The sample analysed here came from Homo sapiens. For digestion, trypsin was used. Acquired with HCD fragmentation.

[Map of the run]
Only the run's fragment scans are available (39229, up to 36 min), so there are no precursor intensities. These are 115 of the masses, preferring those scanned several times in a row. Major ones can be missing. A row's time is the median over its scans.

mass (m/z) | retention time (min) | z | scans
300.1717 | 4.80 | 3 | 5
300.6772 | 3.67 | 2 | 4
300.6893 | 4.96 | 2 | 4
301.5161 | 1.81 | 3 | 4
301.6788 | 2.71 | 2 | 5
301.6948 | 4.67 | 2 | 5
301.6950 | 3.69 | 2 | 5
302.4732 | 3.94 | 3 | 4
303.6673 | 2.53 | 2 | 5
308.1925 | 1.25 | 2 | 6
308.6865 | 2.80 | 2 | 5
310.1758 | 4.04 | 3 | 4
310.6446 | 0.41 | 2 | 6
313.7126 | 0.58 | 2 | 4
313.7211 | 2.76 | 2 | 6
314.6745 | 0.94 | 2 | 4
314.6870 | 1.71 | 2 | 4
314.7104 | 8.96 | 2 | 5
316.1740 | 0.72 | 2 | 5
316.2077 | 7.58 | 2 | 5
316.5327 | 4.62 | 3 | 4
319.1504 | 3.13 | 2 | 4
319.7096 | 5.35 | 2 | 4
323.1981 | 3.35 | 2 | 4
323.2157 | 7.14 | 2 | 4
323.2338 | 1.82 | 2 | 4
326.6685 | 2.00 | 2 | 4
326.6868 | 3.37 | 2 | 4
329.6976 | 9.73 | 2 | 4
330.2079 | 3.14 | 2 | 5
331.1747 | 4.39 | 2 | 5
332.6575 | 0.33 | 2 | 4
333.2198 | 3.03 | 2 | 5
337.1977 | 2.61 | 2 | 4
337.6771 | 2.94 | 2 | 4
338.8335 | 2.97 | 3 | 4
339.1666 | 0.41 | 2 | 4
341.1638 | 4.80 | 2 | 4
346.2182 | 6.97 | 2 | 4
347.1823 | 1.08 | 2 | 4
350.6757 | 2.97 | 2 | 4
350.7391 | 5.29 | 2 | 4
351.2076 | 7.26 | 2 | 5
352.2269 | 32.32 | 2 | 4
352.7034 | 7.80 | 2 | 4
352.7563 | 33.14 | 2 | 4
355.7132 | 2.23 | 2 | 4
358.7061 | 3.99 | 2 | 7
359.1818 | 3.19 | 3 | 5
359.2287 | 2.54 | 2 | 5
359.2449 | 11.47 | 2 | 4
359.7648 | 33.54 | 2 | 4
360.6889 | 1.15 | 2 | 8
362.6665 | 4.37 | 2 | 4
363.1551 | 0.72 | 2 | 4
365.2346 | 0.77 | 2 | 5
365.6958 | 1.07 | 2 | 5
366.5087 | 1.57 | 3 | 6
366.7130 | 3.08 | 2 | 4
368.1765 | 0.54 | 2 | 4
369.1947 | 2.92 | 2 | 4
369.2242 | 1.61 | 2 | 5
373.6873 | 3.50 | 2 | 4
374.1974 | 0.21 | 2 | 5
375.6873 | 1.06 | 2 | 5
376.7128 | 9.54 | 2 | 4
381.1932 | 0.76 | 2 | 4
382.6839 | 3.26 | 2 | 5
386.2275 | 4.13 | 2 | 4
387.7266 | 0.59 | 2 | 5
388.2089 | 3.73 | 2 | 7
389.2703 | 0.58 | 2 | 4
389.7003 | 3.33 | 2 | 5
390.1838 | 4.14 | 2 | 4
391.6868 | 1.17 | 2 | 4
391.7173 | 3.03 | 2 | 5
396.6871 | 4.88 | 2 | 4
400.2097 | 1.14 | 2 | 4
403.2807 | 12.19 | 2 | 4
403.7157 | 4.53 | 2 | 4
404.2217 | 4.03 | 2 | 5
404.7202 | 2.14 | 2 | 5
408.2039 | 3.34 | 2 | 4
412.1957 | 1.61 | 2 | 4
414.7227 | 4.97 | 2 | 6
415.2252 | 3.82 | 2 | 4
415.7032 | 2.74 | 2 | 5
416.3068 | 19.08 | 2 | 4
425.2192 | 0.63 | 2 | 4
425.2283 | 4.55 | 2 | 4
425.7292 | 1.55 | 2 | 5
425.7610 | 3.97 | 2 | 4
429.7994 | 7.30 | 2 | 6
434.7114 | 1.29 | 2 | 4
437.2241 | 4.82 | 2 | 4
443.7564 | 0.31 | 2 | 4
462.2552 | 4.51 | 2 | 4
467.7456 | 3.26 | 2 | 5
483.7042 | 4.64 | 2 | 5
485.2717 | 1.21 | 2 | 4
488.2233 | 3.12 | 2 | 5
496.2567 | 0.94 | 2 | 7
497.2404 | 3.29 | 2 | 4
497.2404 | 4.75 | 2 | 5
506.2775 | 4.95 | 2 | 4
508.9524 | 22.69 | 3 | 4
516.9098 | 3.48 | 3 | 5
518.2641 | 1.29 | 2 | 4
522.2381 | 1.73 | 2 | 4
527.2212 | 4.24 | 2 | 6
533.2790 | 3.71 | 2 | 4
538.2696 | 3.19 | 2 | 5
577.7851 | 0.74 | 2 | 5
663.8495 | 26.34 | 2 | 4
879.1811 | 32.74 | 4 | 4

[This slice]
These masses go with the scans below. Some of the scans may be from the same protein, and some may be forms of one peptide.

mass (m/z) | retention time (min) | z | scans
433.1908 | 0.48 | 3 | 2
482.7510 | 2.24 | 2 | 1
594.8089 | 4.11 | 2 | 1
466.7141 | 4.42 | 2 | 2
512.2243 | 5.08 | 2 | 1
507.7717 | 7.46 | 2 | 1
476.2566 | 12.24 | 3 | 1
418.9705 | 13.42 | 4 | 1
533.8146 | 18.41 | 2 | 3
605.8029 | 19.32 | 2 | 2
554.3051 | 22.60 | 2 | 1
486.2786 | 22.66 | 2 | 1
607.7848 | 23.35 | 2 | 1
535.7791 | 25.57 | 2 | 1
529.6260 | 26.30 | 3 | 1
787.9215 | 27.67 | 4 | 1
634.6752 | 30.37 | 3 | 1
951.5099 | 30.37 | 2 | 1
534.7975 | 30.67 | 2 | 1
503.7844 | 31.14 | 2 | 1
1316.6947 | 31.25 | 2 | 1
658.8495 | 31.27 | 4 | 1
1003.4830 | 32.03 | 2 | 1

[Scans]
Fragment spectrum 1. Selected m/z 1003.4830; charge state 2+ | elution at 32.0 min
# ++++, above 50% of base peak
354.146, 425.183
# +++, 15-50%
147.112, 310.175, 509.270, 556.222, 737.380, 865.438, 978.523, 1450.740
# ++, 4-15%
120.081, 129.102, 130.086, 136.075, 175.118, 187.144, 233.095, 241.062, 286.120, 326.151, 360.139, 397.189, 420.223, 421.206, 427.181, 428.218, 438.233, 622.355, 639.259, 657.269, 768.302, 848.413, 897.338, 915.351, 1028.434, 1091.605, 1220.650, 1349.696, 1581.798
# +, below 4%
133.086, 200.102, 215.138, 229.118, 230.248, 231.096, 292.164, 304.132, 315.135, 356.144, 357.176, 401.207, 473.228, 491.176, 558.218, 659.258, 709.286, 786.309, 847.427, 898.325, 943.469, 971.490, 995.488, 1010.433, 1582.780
Proposed peptide: C[Pyro-carbamidomethyl]PLAMTEELLQDLAQYK (prob. 0.75)
Annotation: 147.112 y1, 310.175 y2, 438.233 y3, 509.270 y4, 622.355 y5, 737.380 y6, 865.438 y7, 978.523 y8, 1091.605 y9, 1220.650 y10, 1349.696 y11, 1450.740 y12, 241.062 b2, 354.146 b3, 425.183 b4, 556.222 b5, 657.269 b6, 786.309 b7, 915.351 b8, 1028.434 b9, 129.102 y1-H2O, 130.086 y1-NH3, 292.164 y2-H2O, 420.223 y3-H2O, 421.206 y3-NH3, 847.427 y7-H2O, 848.413 y7-NH3, 639.259 b6-H2O, 768.302 b7-H2O, 897.338 b8-H2O, 1010.433 b9-H2O, 326.151 a3, 397.189 a4, 200.102 AQ internal, 229.118 DL internal, 231.096 TE internal, 233.095 MT internal, 286.120 AMT-H2O internal, 304.132 AMT internal, 357.176 LQD internal, 360.139 TEE internal, 491.176 MTEE internal, 136.075 imm(Y)

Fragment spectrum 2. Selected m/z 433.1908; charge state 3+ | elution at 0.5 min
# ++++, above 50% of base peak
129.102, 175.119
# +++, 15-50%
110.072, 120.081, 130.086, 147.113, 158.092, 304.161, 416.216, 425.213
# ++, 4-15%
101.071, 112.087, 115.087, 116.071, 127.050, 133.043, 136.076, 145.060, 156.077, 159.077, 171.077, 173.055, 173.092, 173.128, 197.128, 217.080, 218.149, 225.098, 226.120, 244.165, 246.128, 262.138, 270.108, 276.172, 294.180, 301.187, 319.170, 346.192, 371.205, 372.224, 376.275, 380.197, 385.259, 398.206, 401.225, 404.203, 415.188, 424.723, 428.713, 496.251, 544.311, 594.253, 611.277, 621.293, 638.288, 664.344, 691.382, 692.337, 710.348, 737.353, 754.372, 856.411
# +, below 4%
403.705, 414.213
Proposed peptide: GC[Carbamidomethyl]SHPGGSADGPAK (prob. 0.90)
Annotation: 147.113 y1, 218.149 y2, 372.224 y4, 856.411 y10, 428.713 y10 2+, 270.108 b5 2+, 129.102 y1-H2O, 130.086 y1-NH3, 110.072 imm(H), 133.043 imm(C(cam))

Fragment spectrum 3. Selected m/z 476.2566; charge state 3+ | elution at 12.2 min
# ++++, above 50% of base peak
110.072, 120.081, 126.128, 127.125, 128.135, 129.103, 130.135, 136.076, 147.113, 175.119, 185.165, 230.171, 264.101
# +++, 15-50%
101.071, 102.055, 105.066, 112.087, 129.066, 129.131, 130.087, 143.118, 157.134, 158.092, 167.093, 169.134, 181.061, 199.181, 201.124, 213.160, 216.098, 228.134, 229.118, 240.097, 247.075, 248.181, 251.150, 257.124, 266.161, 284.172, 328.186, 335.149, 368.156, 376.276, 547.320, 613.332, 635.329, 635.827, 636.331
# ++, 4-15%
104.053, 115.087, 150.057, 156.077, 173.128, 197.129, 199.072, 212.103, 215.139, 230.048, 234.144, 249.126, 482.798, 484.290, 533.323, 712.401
Proposed peptide: QQQQVHQVYIR (prob. 0.55) / TFSSRSYLTVHK as its M+1 isotope (prob. 0.10)
Annotation, assuming the first: 175.119 y1, 257.124 b2, 158.092 y1-NH3, 240.097 b2-NH3, 368.156 b3-NH3, 101.071 a1, 110.072 imm(H), 112.087 imm(R-NH3), 136.076 imm(Y)

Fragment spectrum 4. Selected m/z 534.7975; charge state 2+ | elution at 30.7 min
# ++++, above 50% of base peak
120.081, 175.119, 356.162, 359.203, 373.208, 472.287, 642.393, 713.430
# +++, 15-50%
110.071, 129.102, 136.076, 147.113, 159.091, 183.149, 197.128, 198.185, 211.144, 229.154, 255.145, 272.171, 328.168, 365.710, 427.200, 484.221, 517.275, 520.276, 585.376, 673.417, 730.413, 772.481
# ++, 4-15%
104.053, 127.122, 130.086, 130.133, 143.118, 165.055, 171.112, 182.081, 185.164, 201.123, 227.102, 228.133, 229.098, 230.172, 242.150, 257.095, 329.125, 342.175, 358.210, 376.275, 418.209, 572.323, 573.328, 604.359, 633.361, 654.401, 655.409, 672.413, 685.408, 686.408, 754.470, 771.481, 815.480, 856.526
Proposed peptide: C[Pyro-carbamidomethyl]LVAGLLSPR (prob. 0.75)
Annotation: 175.119 y1, 272.171 y2, 359.203 y3, 472.287 y4, 585.376 y5, 642.393 y6, 713.430 y7, 257.095 b2, 356.162 b3, 427.200 b4, 484.221 b5, 255.145 y2-NH3, 342.175 y3-NH3, 229.098 a2, 328.168 a3, 143.118 VA-CO internal, 171.112 VA internal, 201.123 LS internal, 228.133 VAG internal, 242.150 AGL internal

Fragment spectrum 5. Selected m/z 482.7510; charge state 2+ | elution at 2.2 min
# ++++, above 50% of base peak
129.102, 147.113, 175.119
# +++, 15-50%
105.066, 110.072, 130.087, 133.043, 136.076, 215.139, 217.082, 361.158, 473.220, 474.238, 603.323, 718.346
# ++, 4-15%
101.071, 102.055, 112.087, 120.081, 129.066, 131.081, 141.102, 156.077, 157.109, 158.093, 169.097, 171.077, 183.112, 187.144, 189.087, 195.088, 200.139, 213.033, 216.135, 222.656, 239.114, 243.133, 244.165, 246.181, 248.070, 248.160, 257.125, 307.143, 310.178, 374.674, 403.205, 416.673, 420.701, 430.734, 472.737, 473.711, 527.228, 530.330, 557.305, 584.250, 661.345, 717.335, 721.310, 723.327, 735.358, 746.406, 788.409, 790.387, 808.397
Proposed peptide: RAQSFAER (prob. 0.90)
Annotation: 175.119 y1, 808.397 y7, 661.345 b6, 790.387 b7, 157.109 y1-H2O, 158.093 y1-NH3, 474.238 p-NH3 2+, 101.071 imm(Q), 102.055 imm(E), 112.087 imm(R-NH3), 120.081 imm(F)

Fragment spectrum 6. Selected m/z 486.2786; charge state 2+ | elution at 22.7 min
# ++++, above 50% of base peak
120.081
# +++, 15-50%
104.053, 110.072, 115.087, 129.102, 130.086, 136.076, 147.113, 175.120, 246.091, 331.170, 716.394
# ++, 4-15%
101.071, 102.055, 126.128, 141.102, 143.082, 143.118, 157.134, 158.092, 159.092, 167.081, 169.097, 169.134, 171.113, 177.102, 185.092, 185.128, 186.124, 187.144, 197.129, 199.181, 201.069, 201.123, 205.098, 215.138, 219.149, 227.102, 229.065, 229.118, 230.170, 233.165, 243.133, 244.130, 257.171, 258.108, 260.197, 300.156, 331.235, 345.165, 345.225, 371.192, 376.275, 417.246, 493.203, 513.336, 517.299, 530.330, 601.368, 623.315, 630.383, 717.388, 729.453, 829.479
Proposed peptide: LAADALLER (prob. 0.90)
Annotation: 175.120 y1, 417.246 y3, 530.330 y4, 601.368 y5, 716.394 y6, 185.128 b2, 371.192 b4, 158.092 y1-NH3, 157.134 a2, 102.055 imm(E)

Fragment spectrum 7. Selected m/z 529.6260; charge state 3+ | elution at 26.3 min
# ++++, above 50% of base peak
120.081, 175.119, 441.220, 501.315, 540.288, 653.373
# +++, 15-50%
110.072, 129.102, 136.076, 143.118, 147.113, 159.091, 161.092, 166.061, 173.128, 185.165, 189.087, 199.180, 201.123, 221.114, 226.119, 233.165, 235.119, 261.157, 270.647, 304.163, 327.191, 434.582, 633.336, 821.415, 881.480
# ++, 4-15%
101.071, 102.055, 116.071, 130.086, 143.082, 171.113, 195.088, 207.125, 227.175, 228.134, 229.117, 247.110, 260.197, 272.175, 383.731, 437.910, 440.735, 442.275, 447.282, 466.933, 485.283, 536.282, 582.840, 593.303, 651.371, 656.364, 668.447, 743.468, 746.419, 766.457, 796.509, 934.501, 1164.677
Proposed peptide: TSPHGILDILVHER (prob. 0.99)
Annotation: 175.119 y1, 304.163 y2, 441.220 y3, 221.114 y3 2+, 540.288 y4, 270.647 y4 2+, 653.373 y5, 327.191 y5 2+, 766.457 y6, 383.731 y6 2+, 881.480 y7, 1164.677 y10, 582.840 y10 2+, 651.371 y11 2+, 434.582 y11 3+, 466.933 y12 3+, 189.087 b2, 593.303 b6, 821.415 b8, 934.501 b9, 161.092 a2, 143.118 GI-CO internal, 171.113 GI internal, 195.088 HG internal, 199.180 IL-CO internal, 201.123 LD-CO internal, 207.125 PH-CO internal, 227.175 IL internal, 229.117 LD internal, 235.119 PH internal, 633.336 PHGILD internal, 102.055 imm(E), 110.072 imm(H)

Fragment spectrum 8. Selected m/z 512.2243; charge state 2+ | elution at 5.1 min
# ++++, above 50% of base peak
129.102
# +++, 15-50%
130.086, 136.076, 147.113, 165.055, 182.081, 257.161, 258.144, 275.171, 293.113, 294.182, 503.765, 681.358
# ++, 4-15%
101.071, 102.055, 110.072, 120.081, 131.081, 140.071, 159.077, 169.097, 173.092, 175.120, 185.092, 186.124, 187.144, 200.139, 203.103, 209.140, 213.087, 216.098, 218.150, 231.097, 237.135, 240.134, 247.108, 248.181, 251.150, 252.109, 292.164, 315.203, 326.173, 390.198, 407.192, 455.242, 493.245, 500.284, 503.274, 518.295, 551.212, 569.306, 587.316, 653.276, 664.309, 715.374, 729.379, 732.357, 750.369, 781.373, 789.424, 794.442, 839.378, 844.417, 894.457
Proposed peptide: TGSNIDC[Carbamidomethyl]EK (prob. 0.90)
Annotation: 147.113 y1, 551.212 y4, 664.309 y5, 159.077 b2, 129.102 y1-H2O, 130.086 y1-NH3, 258.144 y2-H2O, 131.081 a2, 102.055 imm(E)

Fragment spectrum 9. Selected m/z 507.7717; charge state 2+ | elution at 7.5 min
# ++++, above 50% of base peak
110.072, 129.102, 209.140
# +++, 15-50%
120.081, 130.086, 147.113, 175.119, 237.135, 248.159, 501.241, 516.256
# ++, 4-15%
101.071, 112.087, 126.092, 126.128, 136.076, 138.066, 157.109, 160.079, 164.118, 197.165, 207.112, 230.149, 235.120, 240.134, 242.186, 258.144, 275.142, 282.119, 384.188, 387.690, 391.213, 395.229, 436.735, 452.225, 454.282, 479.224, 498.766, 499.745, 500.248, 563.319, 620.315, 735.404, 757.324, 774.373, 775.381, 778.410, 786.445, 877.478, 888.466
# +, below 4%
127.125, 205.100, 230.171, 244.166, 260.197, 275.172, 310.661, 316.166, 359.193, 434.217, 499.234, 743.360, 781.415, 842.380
Proposed peptide: HVTNPAFTK (prob. 0.99)
Annotation: 147.113 y1, 248.159 y2, 395.229 y3, 563.319 y5, 778.410 y7, 877.478 y8, 237.135 b2, 452.225 b4, 275.142 b5 2+, 620.315 b6, 310.661 b6 2+, 129.102 y1-H2O, 130.086 y1-NH3, 230.149 y2-H2O, 434.217 b4-H2O, 209.140 a2, 498.766 p-H2O 2+, 316.166 PAF internal, 384.188 TNPA internal, 110.072 imm(H), 120.081 imm(F)

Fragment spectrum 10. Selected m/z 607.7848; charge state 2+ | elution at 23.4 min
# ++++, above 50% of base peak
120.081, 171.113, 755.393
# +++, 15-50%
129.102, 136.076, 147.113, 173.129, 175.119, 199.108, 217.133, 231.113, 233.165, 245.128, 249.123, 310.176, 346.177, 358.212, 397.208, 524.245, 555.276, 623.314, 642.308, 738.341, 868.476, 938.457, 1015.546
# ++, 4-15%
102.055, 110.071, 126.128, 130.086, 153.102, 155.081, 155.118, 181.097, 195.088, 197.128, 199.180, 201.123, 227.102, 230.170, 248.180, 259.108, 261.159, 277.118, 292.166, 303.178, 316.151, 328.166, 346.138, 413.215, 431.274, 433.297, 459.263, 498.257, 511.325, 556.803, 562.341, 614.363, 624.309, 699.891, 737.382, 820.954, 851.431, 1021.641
Proposed peptide: EFSIDVGYER (prob. 0.90)
Annotation: 175.119 y1, 524.245 y4, 623.314 y5, 738.341 y6, 851.431 y7, 938.457 y8, 277.118 b2, 259.108 b2-H2O, 346.138 b3-H2O, 102.055 a1, 249.123 a2, 316.151 SID internal, 120.081 imm(F), 136.076 imm(Y)
Apparently also in the isolation window: TPFLLSGTSYK, charge 2, m/z 607.33; its peaks: 147.113 y1, 199.108 b2, 310.176 y2, 346.177 b3, 397.208 y3, 459.263 b4, 498.257 y4, 555.276 y5, 642.308 y6, 755.393 y7, 868.476 y8, 1015.546 y9

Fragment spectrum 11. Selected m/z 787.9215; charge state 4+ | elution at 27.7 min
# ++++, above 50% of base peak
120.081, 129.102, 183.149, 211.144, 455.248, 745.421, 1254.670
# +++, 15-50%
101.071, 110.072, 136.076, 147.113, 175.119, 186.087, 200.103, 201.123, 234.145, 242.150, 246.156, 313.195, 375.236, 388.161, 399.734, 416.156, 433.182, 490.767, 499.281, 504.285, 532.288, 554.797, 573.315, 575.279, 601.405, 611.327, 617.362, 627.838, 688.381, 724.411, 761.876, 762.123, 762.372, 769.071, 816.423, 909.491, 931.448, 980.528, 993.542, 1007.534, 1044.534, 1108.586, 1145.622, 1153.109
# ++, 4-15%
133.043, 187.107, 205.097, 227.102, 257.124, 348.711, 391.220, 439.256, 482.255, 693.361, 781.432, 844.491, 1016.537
Proposed peptide: KPEVLRPETPRPVDIGSGGFGDVGALESLR (prob. 0.90)
Annotation: 175.119 y1, 375.236 y3, 617.362 y5, 745.421 y7, 844.491 y8, 1016.537 y10, 1007.534 y29 3+, 993.542 b19 2+, 1153.109 b22 2+, 769.071 b22 3+, 242.150 GAL internal, 439.256 PEVL internal, 120.081 imm(F)

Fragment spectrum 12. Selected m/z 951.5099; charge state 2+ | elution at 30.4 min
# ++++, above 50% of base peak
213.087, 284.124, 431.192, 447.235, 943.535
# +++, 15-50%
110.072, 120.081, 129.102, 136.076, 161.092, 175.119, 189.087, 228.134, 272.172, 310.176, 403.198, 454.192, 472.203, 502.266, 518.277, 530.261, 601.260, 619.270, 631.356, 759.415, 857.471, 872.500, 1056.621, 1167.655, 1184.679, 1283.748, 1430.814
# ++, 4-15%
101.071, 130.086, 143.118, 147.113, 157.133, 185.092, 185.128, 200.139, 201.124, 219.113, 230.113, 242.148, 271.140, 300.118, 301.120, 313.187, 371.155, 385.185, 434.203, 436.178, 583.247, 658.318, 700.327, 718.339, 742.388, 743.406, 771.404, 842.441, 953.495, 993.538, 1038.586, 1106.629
Proposed peptide: TSPDAFVQLALQLAHYK (prob. 0.99)
Annotation: 147.113 y1, 310.176 y2, 447.235 y3, 518.277 y4, 631.356 y5, 759.415 y6, 872.500 y7, 943.535 y8, 1056.621 y9, 1184.679 y10, 1283.748 y11, 1430.814 y12, 857.471 y15 2+, 189.087 b2, 472.203 b5, 619.270 b6, 718.339 b7, 129.102 y1-H2O, 130.086 y1-NH3, 742.388 y6-NH3, 1167.655 y10-NH3, 454.192 b5-H2O, 601.260 b6-H2O, 700.327 b7-H2O, 161.092 a2, 157.133 LA-CO internal, 185.092 SP internal, 185.128 LA internal, 200.139 VQ-CO internal, 213.087 PD internal, 219.113 AF internal, 228.134 VQ internal, 242.148 QL internal, 284.124 PDA internal, 300.118 SPD internal, 313.187 QLA internal, 371.155 SPDA internal, 431.192 PDAF internal, 530.261 PDAFV internal, 658.318 PDAFVQ internal, 101.071 imm(Q), 110.072 imm(H), 120.081 imm(F), 136.076 imm(Y)

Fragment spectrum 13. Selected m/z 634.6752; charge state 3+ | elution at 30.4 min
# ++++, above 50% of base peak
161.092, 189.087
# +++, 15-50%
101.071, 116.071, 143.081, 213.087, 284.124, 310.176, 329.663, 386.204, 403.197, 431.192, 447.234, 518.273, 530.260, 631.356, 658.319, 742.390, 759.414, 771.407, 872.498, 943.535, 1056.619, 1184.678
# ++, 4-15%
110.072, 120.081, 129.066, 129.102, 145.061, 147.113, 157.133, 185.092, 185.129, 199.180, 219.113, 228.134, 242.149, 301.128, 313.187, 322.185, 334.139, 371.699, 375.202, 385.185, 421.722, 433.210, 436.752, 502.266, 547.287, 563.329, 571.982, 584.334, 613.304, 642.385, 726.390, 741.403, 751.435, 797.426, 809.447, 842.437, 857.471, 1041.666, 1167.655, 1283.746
Same neutral mass as scan 12, in a different charge state and at about the same time. Shared peaks include scan 12's y5, y6, y7, y8, y9, y10, y11 and y15 2+.
Proposed peptide: TSPDAFVQLALQLAHYK (prob. 0.99)
Annotation: 147.113 y1, 310.176 y2, 447.234 y3, 518.273 y4, 631.356 y5, 759.414 y6, 872.498 y7, 436.752 y7 2+, 943.535 y8, 1056.619 y9, 1184.678 y10, 1283.746 y11, 751.435 y13 2+, 857.471 y15 2+, 571.982 y15 3+, 189.087 b2, 129.102 y1-H2O, 742.390 y6-NH3, 371.699 y6-NH3 2+, 1167.655 y10-NH3, 584.334 y10-NH3 2+, 161.092 a2, 157.133 LA-CO internal, 185.092 SP internal, 185.129 LA internal, 213.087 PD internal, 219.113 AF internal, 228.134 VQ internal, 242.149 QL internal, 284.124 PDA internal, 301.128 HY internal, 313.187 QLA internal, 322.185 LAH internal, 334.139 DAF internal, 375.202 FVQ internal, 431.192 PDAF internal, 433.210 DAFV internal, 530.260 PDAFV internal, 658.319 PDAFVQ internal, 101.071 imm(Q), 110.072 imm(H), 120.081 imm(F)

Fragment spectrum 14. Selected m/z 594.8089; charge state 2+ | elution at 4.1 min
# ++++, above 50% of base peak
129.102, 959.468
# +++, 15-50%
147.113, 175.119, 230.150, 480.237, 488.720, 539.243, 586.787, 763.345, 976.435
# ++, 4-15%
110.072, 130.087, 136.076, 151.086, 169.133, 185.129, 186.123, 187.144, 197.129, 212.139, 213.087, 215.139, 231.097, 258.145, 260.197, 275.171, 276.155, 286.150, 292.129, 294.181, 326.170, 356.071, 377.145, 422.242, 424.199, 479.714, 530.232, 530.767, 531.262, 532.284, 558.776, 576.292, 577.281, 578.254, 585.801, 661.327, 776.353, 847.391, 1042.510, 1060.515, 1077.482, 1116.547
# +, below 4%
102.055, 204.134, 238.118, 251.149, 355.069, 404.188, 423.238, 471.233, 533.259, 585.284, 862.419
Proposed peptide: KTPVTEQEEK (prob. 0.99)
Annotation: 147.113 y1, 276.155 y2, 533.259 y4, 763.345 y6, 862.419 y7, 959.468 y8, 480.237 y8 2+, 1060.515 y9, 530.767 y9 2+, 230.150 b2, 1042.510 b9, 129.102 y1-H2O, 130.087 y1-NH3, 258.145 y2-H2O, 471.233 y8-H2O 2+, 212.139 b2-H2O, 585.801 p-H2O 2+, 102.055 imm(E)
Apparently also in the isolation window: ITEADEKNDR, charge 2, m/z 595.79; its peaks: 175.119 y1, 215.139 b2, 404.188 y3, 532.284 y4, 661.327 y5, 776.353 y6, 847.391 y7, 976.435 y8, 1077.482 y9

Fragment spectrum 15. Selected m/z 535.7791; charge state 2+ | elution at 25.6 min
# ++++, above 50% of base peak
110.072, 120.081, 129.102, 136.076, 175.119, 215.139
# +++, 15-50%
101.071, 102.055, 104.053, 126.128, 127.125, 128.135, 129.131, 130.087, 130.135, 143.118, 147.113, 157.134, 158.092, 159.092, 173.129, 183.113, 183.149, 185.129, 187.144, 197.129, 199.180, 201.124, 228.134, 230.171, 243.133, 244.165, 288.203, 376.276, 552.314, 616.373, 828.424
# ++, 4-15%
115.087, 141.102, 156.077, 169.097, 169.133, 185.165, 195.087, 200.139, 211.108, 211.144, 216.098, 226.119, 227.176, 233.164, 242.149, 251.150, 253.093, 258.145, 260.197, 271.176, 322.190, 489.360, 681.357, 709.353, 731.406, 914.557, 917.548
Proposed peptide: LEFETYLR (prob. 0.99)
Annotation: 175.119 y1, 288.203 y2, 552.314 y4, 681.357 y5, 828.424 y6, 243.133 b2, 158.092 y1-NH3, 271.176 y2-NH3, 215.139 a2, 102.055 imm(E), 120.081 imm(F), 136.076 imm(Y)

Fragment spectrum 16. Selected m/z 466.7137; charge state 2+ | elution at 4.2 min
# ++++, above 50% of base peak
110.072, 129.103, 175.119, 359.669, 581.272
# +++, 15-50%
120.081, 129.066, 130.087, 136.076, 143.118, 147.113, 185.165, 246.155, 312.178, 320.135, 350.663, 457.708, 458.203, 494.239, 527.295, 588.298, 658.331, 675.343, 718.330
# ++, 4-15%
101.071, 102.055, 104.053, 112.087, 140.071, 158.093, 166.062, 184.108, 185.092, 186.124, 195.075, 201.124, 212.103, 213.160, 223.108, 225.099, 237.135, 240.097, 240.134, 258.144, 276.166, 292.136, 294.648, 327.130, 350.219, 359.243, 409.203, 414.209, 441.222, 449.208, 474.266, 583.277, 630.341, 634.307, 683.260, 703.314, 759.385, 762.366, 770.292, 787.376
Proposed peptide: QTDFEHR (prob. 0.99)
Annotation: 175.119 y1, 312.178 y2, 441.222 y3, 294.648 y4 2+, 703.314 y5, 158.093 y1-NH3, 212.103 b2-H2O, 327.130 b3-H2O, 101.071 a1, 457.708 p-H2O 2+, 458.203 p-NH3 2+, 102.055 imm(E), 110.072 imm(H), 112.087 imm(R-NH3), 120.081 imm(F)
Apparently also in the isolation window: IVHSSMTR, charge 2, m/z 465.74; its peaks: 213.160 b2, 276.166 y2, 350.219 b3, 494.239 y4, 581.272 y5, 718.330 y6

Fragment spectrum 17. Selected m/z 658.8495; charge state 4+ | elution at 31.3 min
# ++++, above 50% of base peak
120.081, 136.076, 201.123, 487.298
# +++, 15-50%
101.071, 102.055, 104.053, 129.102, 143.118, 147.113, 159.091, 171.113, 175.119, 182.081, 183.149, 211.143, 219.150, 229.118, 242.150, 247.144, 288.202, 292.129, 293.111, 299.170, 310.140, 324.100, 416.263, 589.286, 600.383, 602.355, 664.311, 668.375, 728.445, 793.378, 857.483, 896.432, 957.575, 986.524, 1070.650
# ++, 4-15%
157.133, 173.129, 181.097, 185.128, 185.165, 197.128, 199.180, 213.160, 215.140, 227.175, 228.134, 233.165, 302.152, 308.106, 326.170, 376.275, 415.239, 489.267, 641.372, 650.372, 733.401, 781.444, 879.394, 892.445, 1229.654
Proposed peptide: YC[Carbamidomethyl]VQLSQIQGLIGSVEEQLAQLR (prob. 0.99)
Annotation: 175.119 y1, 288.202 y2, 416.263 y3, 487.298 y4, 600.383 y5, 728.445 y6, 857.483 y7, 986.524 y8, 1229.654 y11, 324.100 b2, 664.311 b5, 879.394 b7, 299.170 IQG internal, 101.071 imm(Q), 102.055 imm(E), 136.076 imm(Y)

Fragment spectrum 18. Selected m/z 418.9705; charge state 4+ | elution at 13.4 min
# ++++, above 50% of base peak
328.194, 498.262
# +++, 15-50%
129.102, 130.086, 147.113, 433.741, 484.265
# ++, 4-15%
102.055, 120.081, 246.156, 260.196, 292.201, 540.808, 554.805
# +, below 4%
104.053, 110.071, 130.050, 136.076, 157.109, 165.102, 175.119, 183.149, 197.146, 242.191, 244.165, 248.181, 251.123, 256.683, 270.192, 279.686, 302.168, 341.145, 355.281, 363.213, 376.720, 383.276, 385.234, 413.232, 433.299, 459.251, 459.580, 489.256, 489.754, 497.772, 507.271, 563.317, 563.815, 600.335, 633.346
Proposed peptide: RLLEGEDAHLTQYK (prob. 0.60)
Annotation: 147.113 y1, 270.192 b2, 383.276 b3, 129.102 y1-H2O, 130.086 y1-NH3, 355.281 a3, 102.055 imm(E), 110.071 imm(H), 136.076 imm(Y)

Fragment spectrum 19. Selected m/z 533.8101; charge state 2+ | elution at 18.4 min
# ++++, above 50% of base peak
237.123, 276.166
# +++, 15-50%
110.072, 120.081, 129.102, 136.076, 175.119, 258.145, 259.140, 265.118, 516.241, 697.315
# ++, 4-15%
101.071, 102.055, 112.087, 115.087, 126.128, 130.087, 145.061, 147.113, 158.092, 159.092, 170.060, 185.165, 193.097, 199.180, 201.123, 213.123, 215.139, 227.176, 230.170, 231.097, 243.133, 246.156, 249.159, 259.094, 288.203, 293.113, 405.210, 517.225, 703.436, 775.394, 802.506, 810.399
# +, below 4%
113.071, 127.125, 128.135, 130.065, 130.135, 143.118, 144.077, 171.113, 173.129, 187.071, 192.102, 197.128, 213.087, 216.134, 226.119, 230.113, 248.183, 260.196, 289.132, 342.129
Proposed peptide: TYVTQTLLK (prob. 0.98)
Annotation: 147.113 y1, 260.196 y2, 703.436 y6, 802.506 y7, 265.118 b2, 129.102 y1-H2O, 130.087 y1-NH3, 237.123 a2, 101.071 imm(Q), 136.076 imm(Y)

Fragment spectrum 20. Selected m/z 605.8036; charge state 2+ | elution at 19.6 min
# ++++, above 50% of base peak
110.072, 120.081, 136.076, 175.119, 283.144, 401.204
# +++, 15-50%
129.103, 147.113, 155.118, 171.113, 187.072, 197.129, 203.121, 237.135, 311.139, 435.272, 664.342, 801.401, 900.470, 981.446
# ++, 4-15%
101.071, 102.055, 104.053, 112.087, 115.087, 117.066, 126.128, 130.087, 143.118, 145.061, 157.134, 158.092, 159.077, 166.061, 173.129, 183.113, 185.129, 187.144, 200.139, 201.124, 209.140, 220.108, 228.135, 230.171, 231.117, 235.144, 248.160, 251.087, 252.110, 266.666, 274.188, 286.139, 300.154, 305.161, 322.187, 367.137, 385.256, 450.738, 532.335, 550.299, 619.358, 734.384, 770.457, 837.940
Proposed peptide: FYVHNDIFR (prob. 0.99)
Annotation: 175.119 y1, 322.187 y2, 435.272 y3, 550.299 y4, 664.342 y5, 801.401 y6, 401.204 y6 2+, 900.470 y7, 450.738 y7 2+, 311.139 b2, 158.092 y1-NH3, 305.161 y2-NH3, 283.144 a2, 209.140 VH-CO internal, 237.135 VH internal, 252.110 HN internal, 367.137 HND internal, 110.072 imm(H), 112.087 imm(R-NH3), 120.081 imm(F), 136.076 imm(Y)

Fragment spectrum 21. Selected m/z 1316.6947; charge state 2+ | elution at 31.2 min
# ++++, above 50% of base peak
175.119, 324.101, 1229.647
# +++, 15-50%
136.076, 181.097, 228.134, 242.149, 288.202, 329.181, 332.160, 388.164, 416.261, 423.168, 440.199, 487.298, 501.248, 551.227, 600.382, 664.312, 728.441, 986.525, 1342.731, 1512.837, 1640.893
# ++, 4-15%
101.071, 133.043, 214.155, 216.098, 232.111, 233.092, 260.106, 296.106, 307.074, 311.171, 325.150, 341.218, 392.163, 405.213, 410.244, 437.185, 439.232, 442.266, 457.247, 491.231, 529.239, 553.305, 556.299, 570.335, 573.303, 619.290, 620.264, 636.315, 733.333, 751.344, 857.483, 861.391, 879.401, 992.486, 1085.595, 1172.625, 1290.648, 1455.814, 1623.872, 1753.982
The same neutral mass as scan 17, at another charge and at about the same time. The peaks in common include that scan's y2, y3, y4, y5, y6, y7, y8 and y11.
Proposed peptide: YC[Carbamidomethyl]VQLSQIQGLIGSVEEQLAQLR (prob. 0.99)
Annotation: 175.119 y1, 288.202 y2, 416.261 y3, 487.298 y4, 600.382 y5, 728.441 y6, 857.483 y7, 986.525 y8, 1085.595 y9, 1172.625 y10, 1229.647 y11, 1342.731 y12, 1455.814 y13, 1512.837 y14, 1640.893 y15, 1753.982 y16, 324.101 b2, 423.168 b3, 551.227 b4, 664.312 b5, 751.344 b6, 879.401 b7, 992.486 b8, 1290.648 b11, 1623.872 y15-NH3, 733.333 b6-H2O, 861.391 b7-H2O, 296.106 a2, 636.315 a5, 214.155 QL-CO internal, 216.098 SQ internal, 228.134 VQ internal, 232.111 C[Carbamidomethyl]V-CO internal, 242.149 QL internal, 260.106 C[Carbamidomethyl]V internal, 311.171 QLS-H2O internal, 329.181 QLS internal, 341.218 VQL internal, 388.164 C[Carbamidomethyl]VQ internal, 442.266 LSQI internal, 501.248 C[Carbamidomethyl]VQL internal, 101.071 imm(Q), 133.043 imm(C(cam)), 136.076 imm(Y)

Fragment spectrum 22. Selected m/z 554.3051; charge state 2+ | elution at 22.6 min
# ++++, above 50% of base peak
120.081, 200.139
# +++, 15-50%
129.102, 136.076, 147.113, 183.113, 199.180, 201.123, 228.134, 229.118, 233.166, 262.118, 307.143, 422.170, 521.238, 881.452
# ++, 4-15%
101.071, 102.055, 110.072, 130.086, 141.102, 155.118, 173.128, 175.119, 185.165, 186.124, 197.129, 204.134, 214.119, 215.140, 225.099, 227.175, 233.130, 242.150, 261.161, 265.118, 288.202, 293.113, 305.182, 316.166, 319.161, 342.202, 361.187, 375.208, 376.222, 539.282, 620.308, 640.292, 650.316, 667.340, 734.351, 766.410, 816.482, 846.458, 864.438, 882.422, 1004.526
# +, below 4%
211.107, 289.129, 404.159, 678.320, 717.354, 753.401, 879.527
Proposed peptide: DLLVQYATGK (prob. 0.99)
Annotation: 147.113 y1, 204.134 y2, 305.182 y3, 376.222 y4, 539.282 y5, 667.340 y6, 766.410 y7, 229.118 b2, 342.202 b3, 129.102 y1-H2O, 130.086 y1-NH3, 186.124 y2-H2O, 650.316 y6-NH3, 211.107 b2-H2O, 201.123 a2, 101.071 imm(Q), 136.076 imm(Y)

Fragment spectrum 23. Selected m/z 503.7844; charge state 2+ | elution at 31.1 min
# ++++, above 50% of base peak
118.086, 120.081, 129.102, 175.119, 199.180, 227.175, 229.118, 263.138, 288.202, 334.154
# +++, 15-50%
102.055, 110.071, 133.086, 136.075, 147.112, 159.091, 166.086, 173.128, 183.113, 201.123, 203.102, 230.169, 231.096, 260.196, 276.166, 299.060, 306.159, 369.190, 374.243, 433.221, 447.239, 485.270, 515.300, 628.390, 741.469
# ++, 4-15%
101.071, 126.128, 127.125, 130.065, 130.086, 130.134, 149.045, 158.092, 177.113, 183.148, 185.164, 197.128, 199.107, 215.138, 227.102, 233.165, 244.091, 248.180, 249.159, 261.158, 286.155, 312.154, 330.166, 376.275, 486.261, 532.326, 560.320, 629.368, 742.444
Proposed peptide: LLFWVTEV (prob. 0.98)
Annotation: 118.086 y1, 447.239 y4, 227.175 b2, 374.243 b3, 560.320 b4, 229.118 y2-H2O, 330.166 y3-H2O, 199.180 a2, 532.326 a4, 433.221 FWV internal, 102.055 imm(E), 120.081 imm(F), 159.091 imm(W)

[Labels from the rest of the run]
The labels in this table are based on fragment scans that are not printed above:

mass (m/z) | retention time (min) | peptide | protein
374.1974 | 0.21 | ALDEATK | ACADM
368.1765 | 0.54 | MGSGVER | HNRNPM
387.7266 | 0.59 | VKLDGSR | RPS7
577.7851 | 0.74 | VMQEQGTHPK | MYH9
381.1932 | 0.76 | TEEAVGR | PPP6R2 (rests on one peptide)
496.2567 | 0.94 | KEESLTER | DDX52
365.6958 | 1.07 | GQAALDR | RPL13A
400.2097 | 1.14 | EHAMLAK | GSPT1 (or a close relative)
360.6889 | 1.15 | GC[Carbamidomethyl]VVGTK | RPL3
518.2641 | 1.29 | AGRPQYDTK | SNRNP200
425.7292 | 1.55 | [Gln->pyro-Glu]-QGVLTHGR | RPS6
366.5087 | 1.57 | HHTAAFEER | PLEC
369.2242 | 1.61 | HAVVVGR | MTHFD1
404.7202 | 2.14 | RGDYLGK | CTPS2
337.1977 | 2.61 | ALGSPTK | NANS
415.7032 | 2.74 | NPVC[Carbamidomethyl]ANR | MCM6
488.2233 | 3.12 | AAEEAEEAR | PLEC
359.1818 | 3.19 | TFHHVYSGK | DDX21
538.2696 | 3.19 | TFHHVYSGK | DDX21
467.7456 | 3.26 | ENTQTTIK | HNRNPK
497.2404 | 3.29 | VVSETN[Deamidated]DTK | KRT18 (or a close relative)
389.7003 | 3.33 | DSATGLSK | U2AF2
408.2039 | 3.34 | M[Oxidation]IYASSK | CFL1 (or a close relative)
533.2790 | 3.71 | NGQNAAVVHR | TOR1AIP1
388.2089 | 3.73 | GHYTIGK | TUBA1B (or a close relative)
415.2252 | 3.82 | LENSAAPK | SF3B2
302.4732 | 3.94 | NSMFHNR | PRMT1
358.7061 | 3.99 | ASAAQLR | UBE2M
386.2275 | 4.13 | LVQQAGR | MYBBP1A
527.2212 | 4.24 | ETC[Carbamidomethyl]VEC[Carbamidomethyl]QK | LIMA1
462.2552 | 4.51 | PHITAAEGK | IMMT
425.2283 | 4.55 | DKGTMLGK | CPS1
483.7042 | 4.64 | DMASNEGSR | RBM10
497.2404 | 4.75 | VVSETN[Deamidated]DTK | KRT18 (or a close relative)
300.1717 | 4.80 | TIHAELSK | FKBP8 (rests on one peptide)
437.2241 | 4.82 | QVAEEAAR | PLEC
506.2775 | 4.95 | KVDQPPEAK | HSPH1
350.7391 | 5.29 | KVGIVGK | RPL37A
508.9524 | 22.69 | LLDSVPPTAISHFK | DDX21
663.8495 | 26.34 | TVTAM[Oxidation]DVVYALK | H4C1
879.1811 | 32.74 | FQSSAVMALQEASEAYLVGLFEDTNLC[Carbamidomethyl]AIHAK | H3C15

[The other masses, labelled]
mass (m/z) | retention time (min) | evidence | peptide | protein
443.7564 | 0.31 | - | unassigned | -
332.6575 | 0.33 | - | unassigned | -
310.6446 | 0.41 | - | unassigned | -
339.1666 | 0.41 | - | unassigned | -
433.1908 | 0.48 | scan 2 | GC[Carbamidomethyl]SHPGGSADGPAK | XPC
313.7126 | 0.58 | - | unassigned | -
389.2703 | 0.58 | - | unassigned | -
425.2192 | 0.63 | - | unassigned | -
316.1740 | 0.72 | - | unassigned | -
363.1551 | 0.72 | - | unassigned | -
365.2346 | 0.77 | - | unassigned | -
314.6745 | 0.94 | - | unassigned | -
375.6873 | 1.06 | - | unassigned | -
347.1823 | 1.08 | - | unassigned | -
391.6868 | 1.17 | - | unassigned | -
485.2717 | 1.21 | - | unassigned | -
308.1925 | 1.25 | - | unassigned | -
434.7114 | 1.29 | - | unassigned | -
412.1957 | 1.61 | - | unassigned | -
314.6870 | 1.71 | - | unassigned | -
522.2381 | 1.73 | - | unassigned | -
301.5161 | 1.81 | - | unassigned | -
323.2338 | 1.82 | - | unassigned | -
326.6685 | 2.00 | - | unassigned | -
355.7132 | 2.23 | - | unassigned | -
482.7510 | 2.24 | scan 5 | RAQSFAER | PRPSAP2
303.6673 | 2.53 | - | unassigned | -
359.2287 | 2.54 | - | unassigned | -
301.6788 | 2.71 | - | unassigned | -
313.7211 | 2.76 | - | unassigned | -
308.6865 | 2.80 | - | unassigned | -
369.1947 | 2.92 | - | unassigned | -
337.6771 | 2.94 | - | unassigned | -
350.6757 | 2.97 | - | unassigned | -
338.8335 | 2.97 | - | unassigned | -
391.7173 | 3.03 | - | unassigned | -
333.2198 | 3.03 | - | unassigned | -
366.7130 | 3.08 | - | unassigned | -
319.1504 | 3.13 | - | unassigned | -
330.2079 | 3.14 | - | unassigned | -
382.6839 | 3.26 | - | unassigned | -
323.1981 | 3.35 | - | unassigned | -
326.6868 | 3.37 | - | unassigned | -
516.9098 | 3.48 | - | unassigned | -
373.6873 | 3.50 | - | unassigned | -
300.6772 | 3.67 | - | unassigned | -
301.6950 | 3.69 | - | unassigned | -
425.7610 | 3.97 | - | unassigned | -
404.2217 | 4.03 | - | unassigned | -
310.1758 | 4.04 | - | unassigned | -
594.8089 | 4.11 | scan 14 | KTPVTEQEEK | PDS5B
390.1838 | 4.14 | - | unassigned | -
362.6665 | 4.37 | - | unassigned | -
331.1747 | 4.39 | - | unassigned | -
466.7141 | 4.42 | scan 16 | QTDFEHR | PFKP (or a close relative)
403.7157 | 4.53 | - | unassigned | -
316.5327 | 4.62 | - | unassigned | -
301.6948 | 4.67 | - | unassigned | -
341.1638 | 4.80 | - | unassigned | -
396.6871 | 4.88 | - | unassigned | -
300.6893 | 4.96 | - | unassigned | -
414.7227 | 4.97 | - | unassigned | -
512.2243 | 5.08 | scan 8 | TGSNIDC[Carbamidomethyl]EK | CASP9
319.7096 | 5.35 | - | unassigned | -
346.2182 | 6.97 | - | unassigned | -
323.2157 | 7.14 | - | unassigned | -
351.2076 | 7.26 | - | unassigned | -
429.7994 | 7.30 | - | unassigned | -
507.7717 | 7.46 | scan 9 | HVTNPAFTK | SMARCC1
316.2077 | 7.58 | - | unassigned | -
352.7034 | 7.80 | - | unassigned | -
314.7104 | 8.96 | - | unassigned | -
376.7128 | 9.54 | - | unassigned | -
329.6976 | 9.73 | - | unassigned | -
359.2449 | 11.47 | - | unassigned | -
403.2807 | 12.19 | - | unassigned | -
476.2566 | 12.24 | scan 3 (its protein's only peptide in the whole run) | QQQQVHQVYIR (uncertain) | TBC1D30, if the peptide is right (rests on one peptide)
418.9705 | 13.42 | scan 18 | RLLEGEDAHLTQYK (uncertain) | KRT17 (or a close relative), a contaminant, if the peptide is right
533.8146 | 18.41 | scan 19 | TYVTQTLLK | ORC5
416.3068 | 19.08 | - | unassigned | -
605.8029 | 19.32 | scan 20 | FYVHNDIFR | G3BP1
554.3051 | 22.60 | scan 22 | DLLVQYATGK | SDAD1
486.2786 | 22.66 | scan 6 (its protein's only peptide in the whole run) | LAADALLER | FAM83C (rests on one peptide)
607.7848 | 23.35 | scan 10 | EFSIDVGYER | ACTR3
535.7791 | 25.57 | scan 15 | LEFETYLR | XPC
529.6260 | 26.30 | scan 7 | TSPHGILDILVHER | AHCTF1
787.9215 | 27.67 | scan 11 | KPEVLRPETPRPVDIGSGGFGDVGALESLR | CASP9
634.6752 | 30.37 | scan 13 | TSPDAFVQLALQLAHYK | CPT1A
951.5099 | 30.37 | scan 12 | TSPDAFVQLALQLAHYK | CPT1A
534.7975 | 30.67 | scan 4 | C[Pyro-carbamidomethyl]LVAGLLSPR (uncertain) | AHCTF1, if the peptide is right
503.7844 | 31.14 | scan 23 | LLFWVTEV | NUP37
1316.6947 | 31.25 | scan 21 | YC[Carbamidomethyl]VQLSQIQGLIGSVEEQLAQLR | KRT17 (or a close relative), a contaminant
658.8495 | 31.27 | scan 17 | YC[Carbamidomethyl]VQLSQIQGLIGSVEEQLAQLR | KRT17 (or a close relative), a contaminant
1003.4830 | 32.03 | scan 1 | C[Pyro-carbamidomethyl]PLAMTEELLQDLAQYK (uncertain) | SDAD1, if the peptide is right
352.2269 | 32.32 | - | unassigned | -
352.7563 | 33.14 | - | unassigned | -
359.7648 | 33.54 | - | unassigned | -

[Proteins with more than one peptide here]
- Scans 2 and 15: 2 peptides of DNA repair protein complementing XP-C cells (XPC, Q01831). These scans cover residues 59-72 and 184-191 of its 940 residues.
- Scans 8 and 11: 2 peptides of Caspase-9 (CASP9, P55211). These scans cover residues 117-146 and 181-189 of its 416 residues.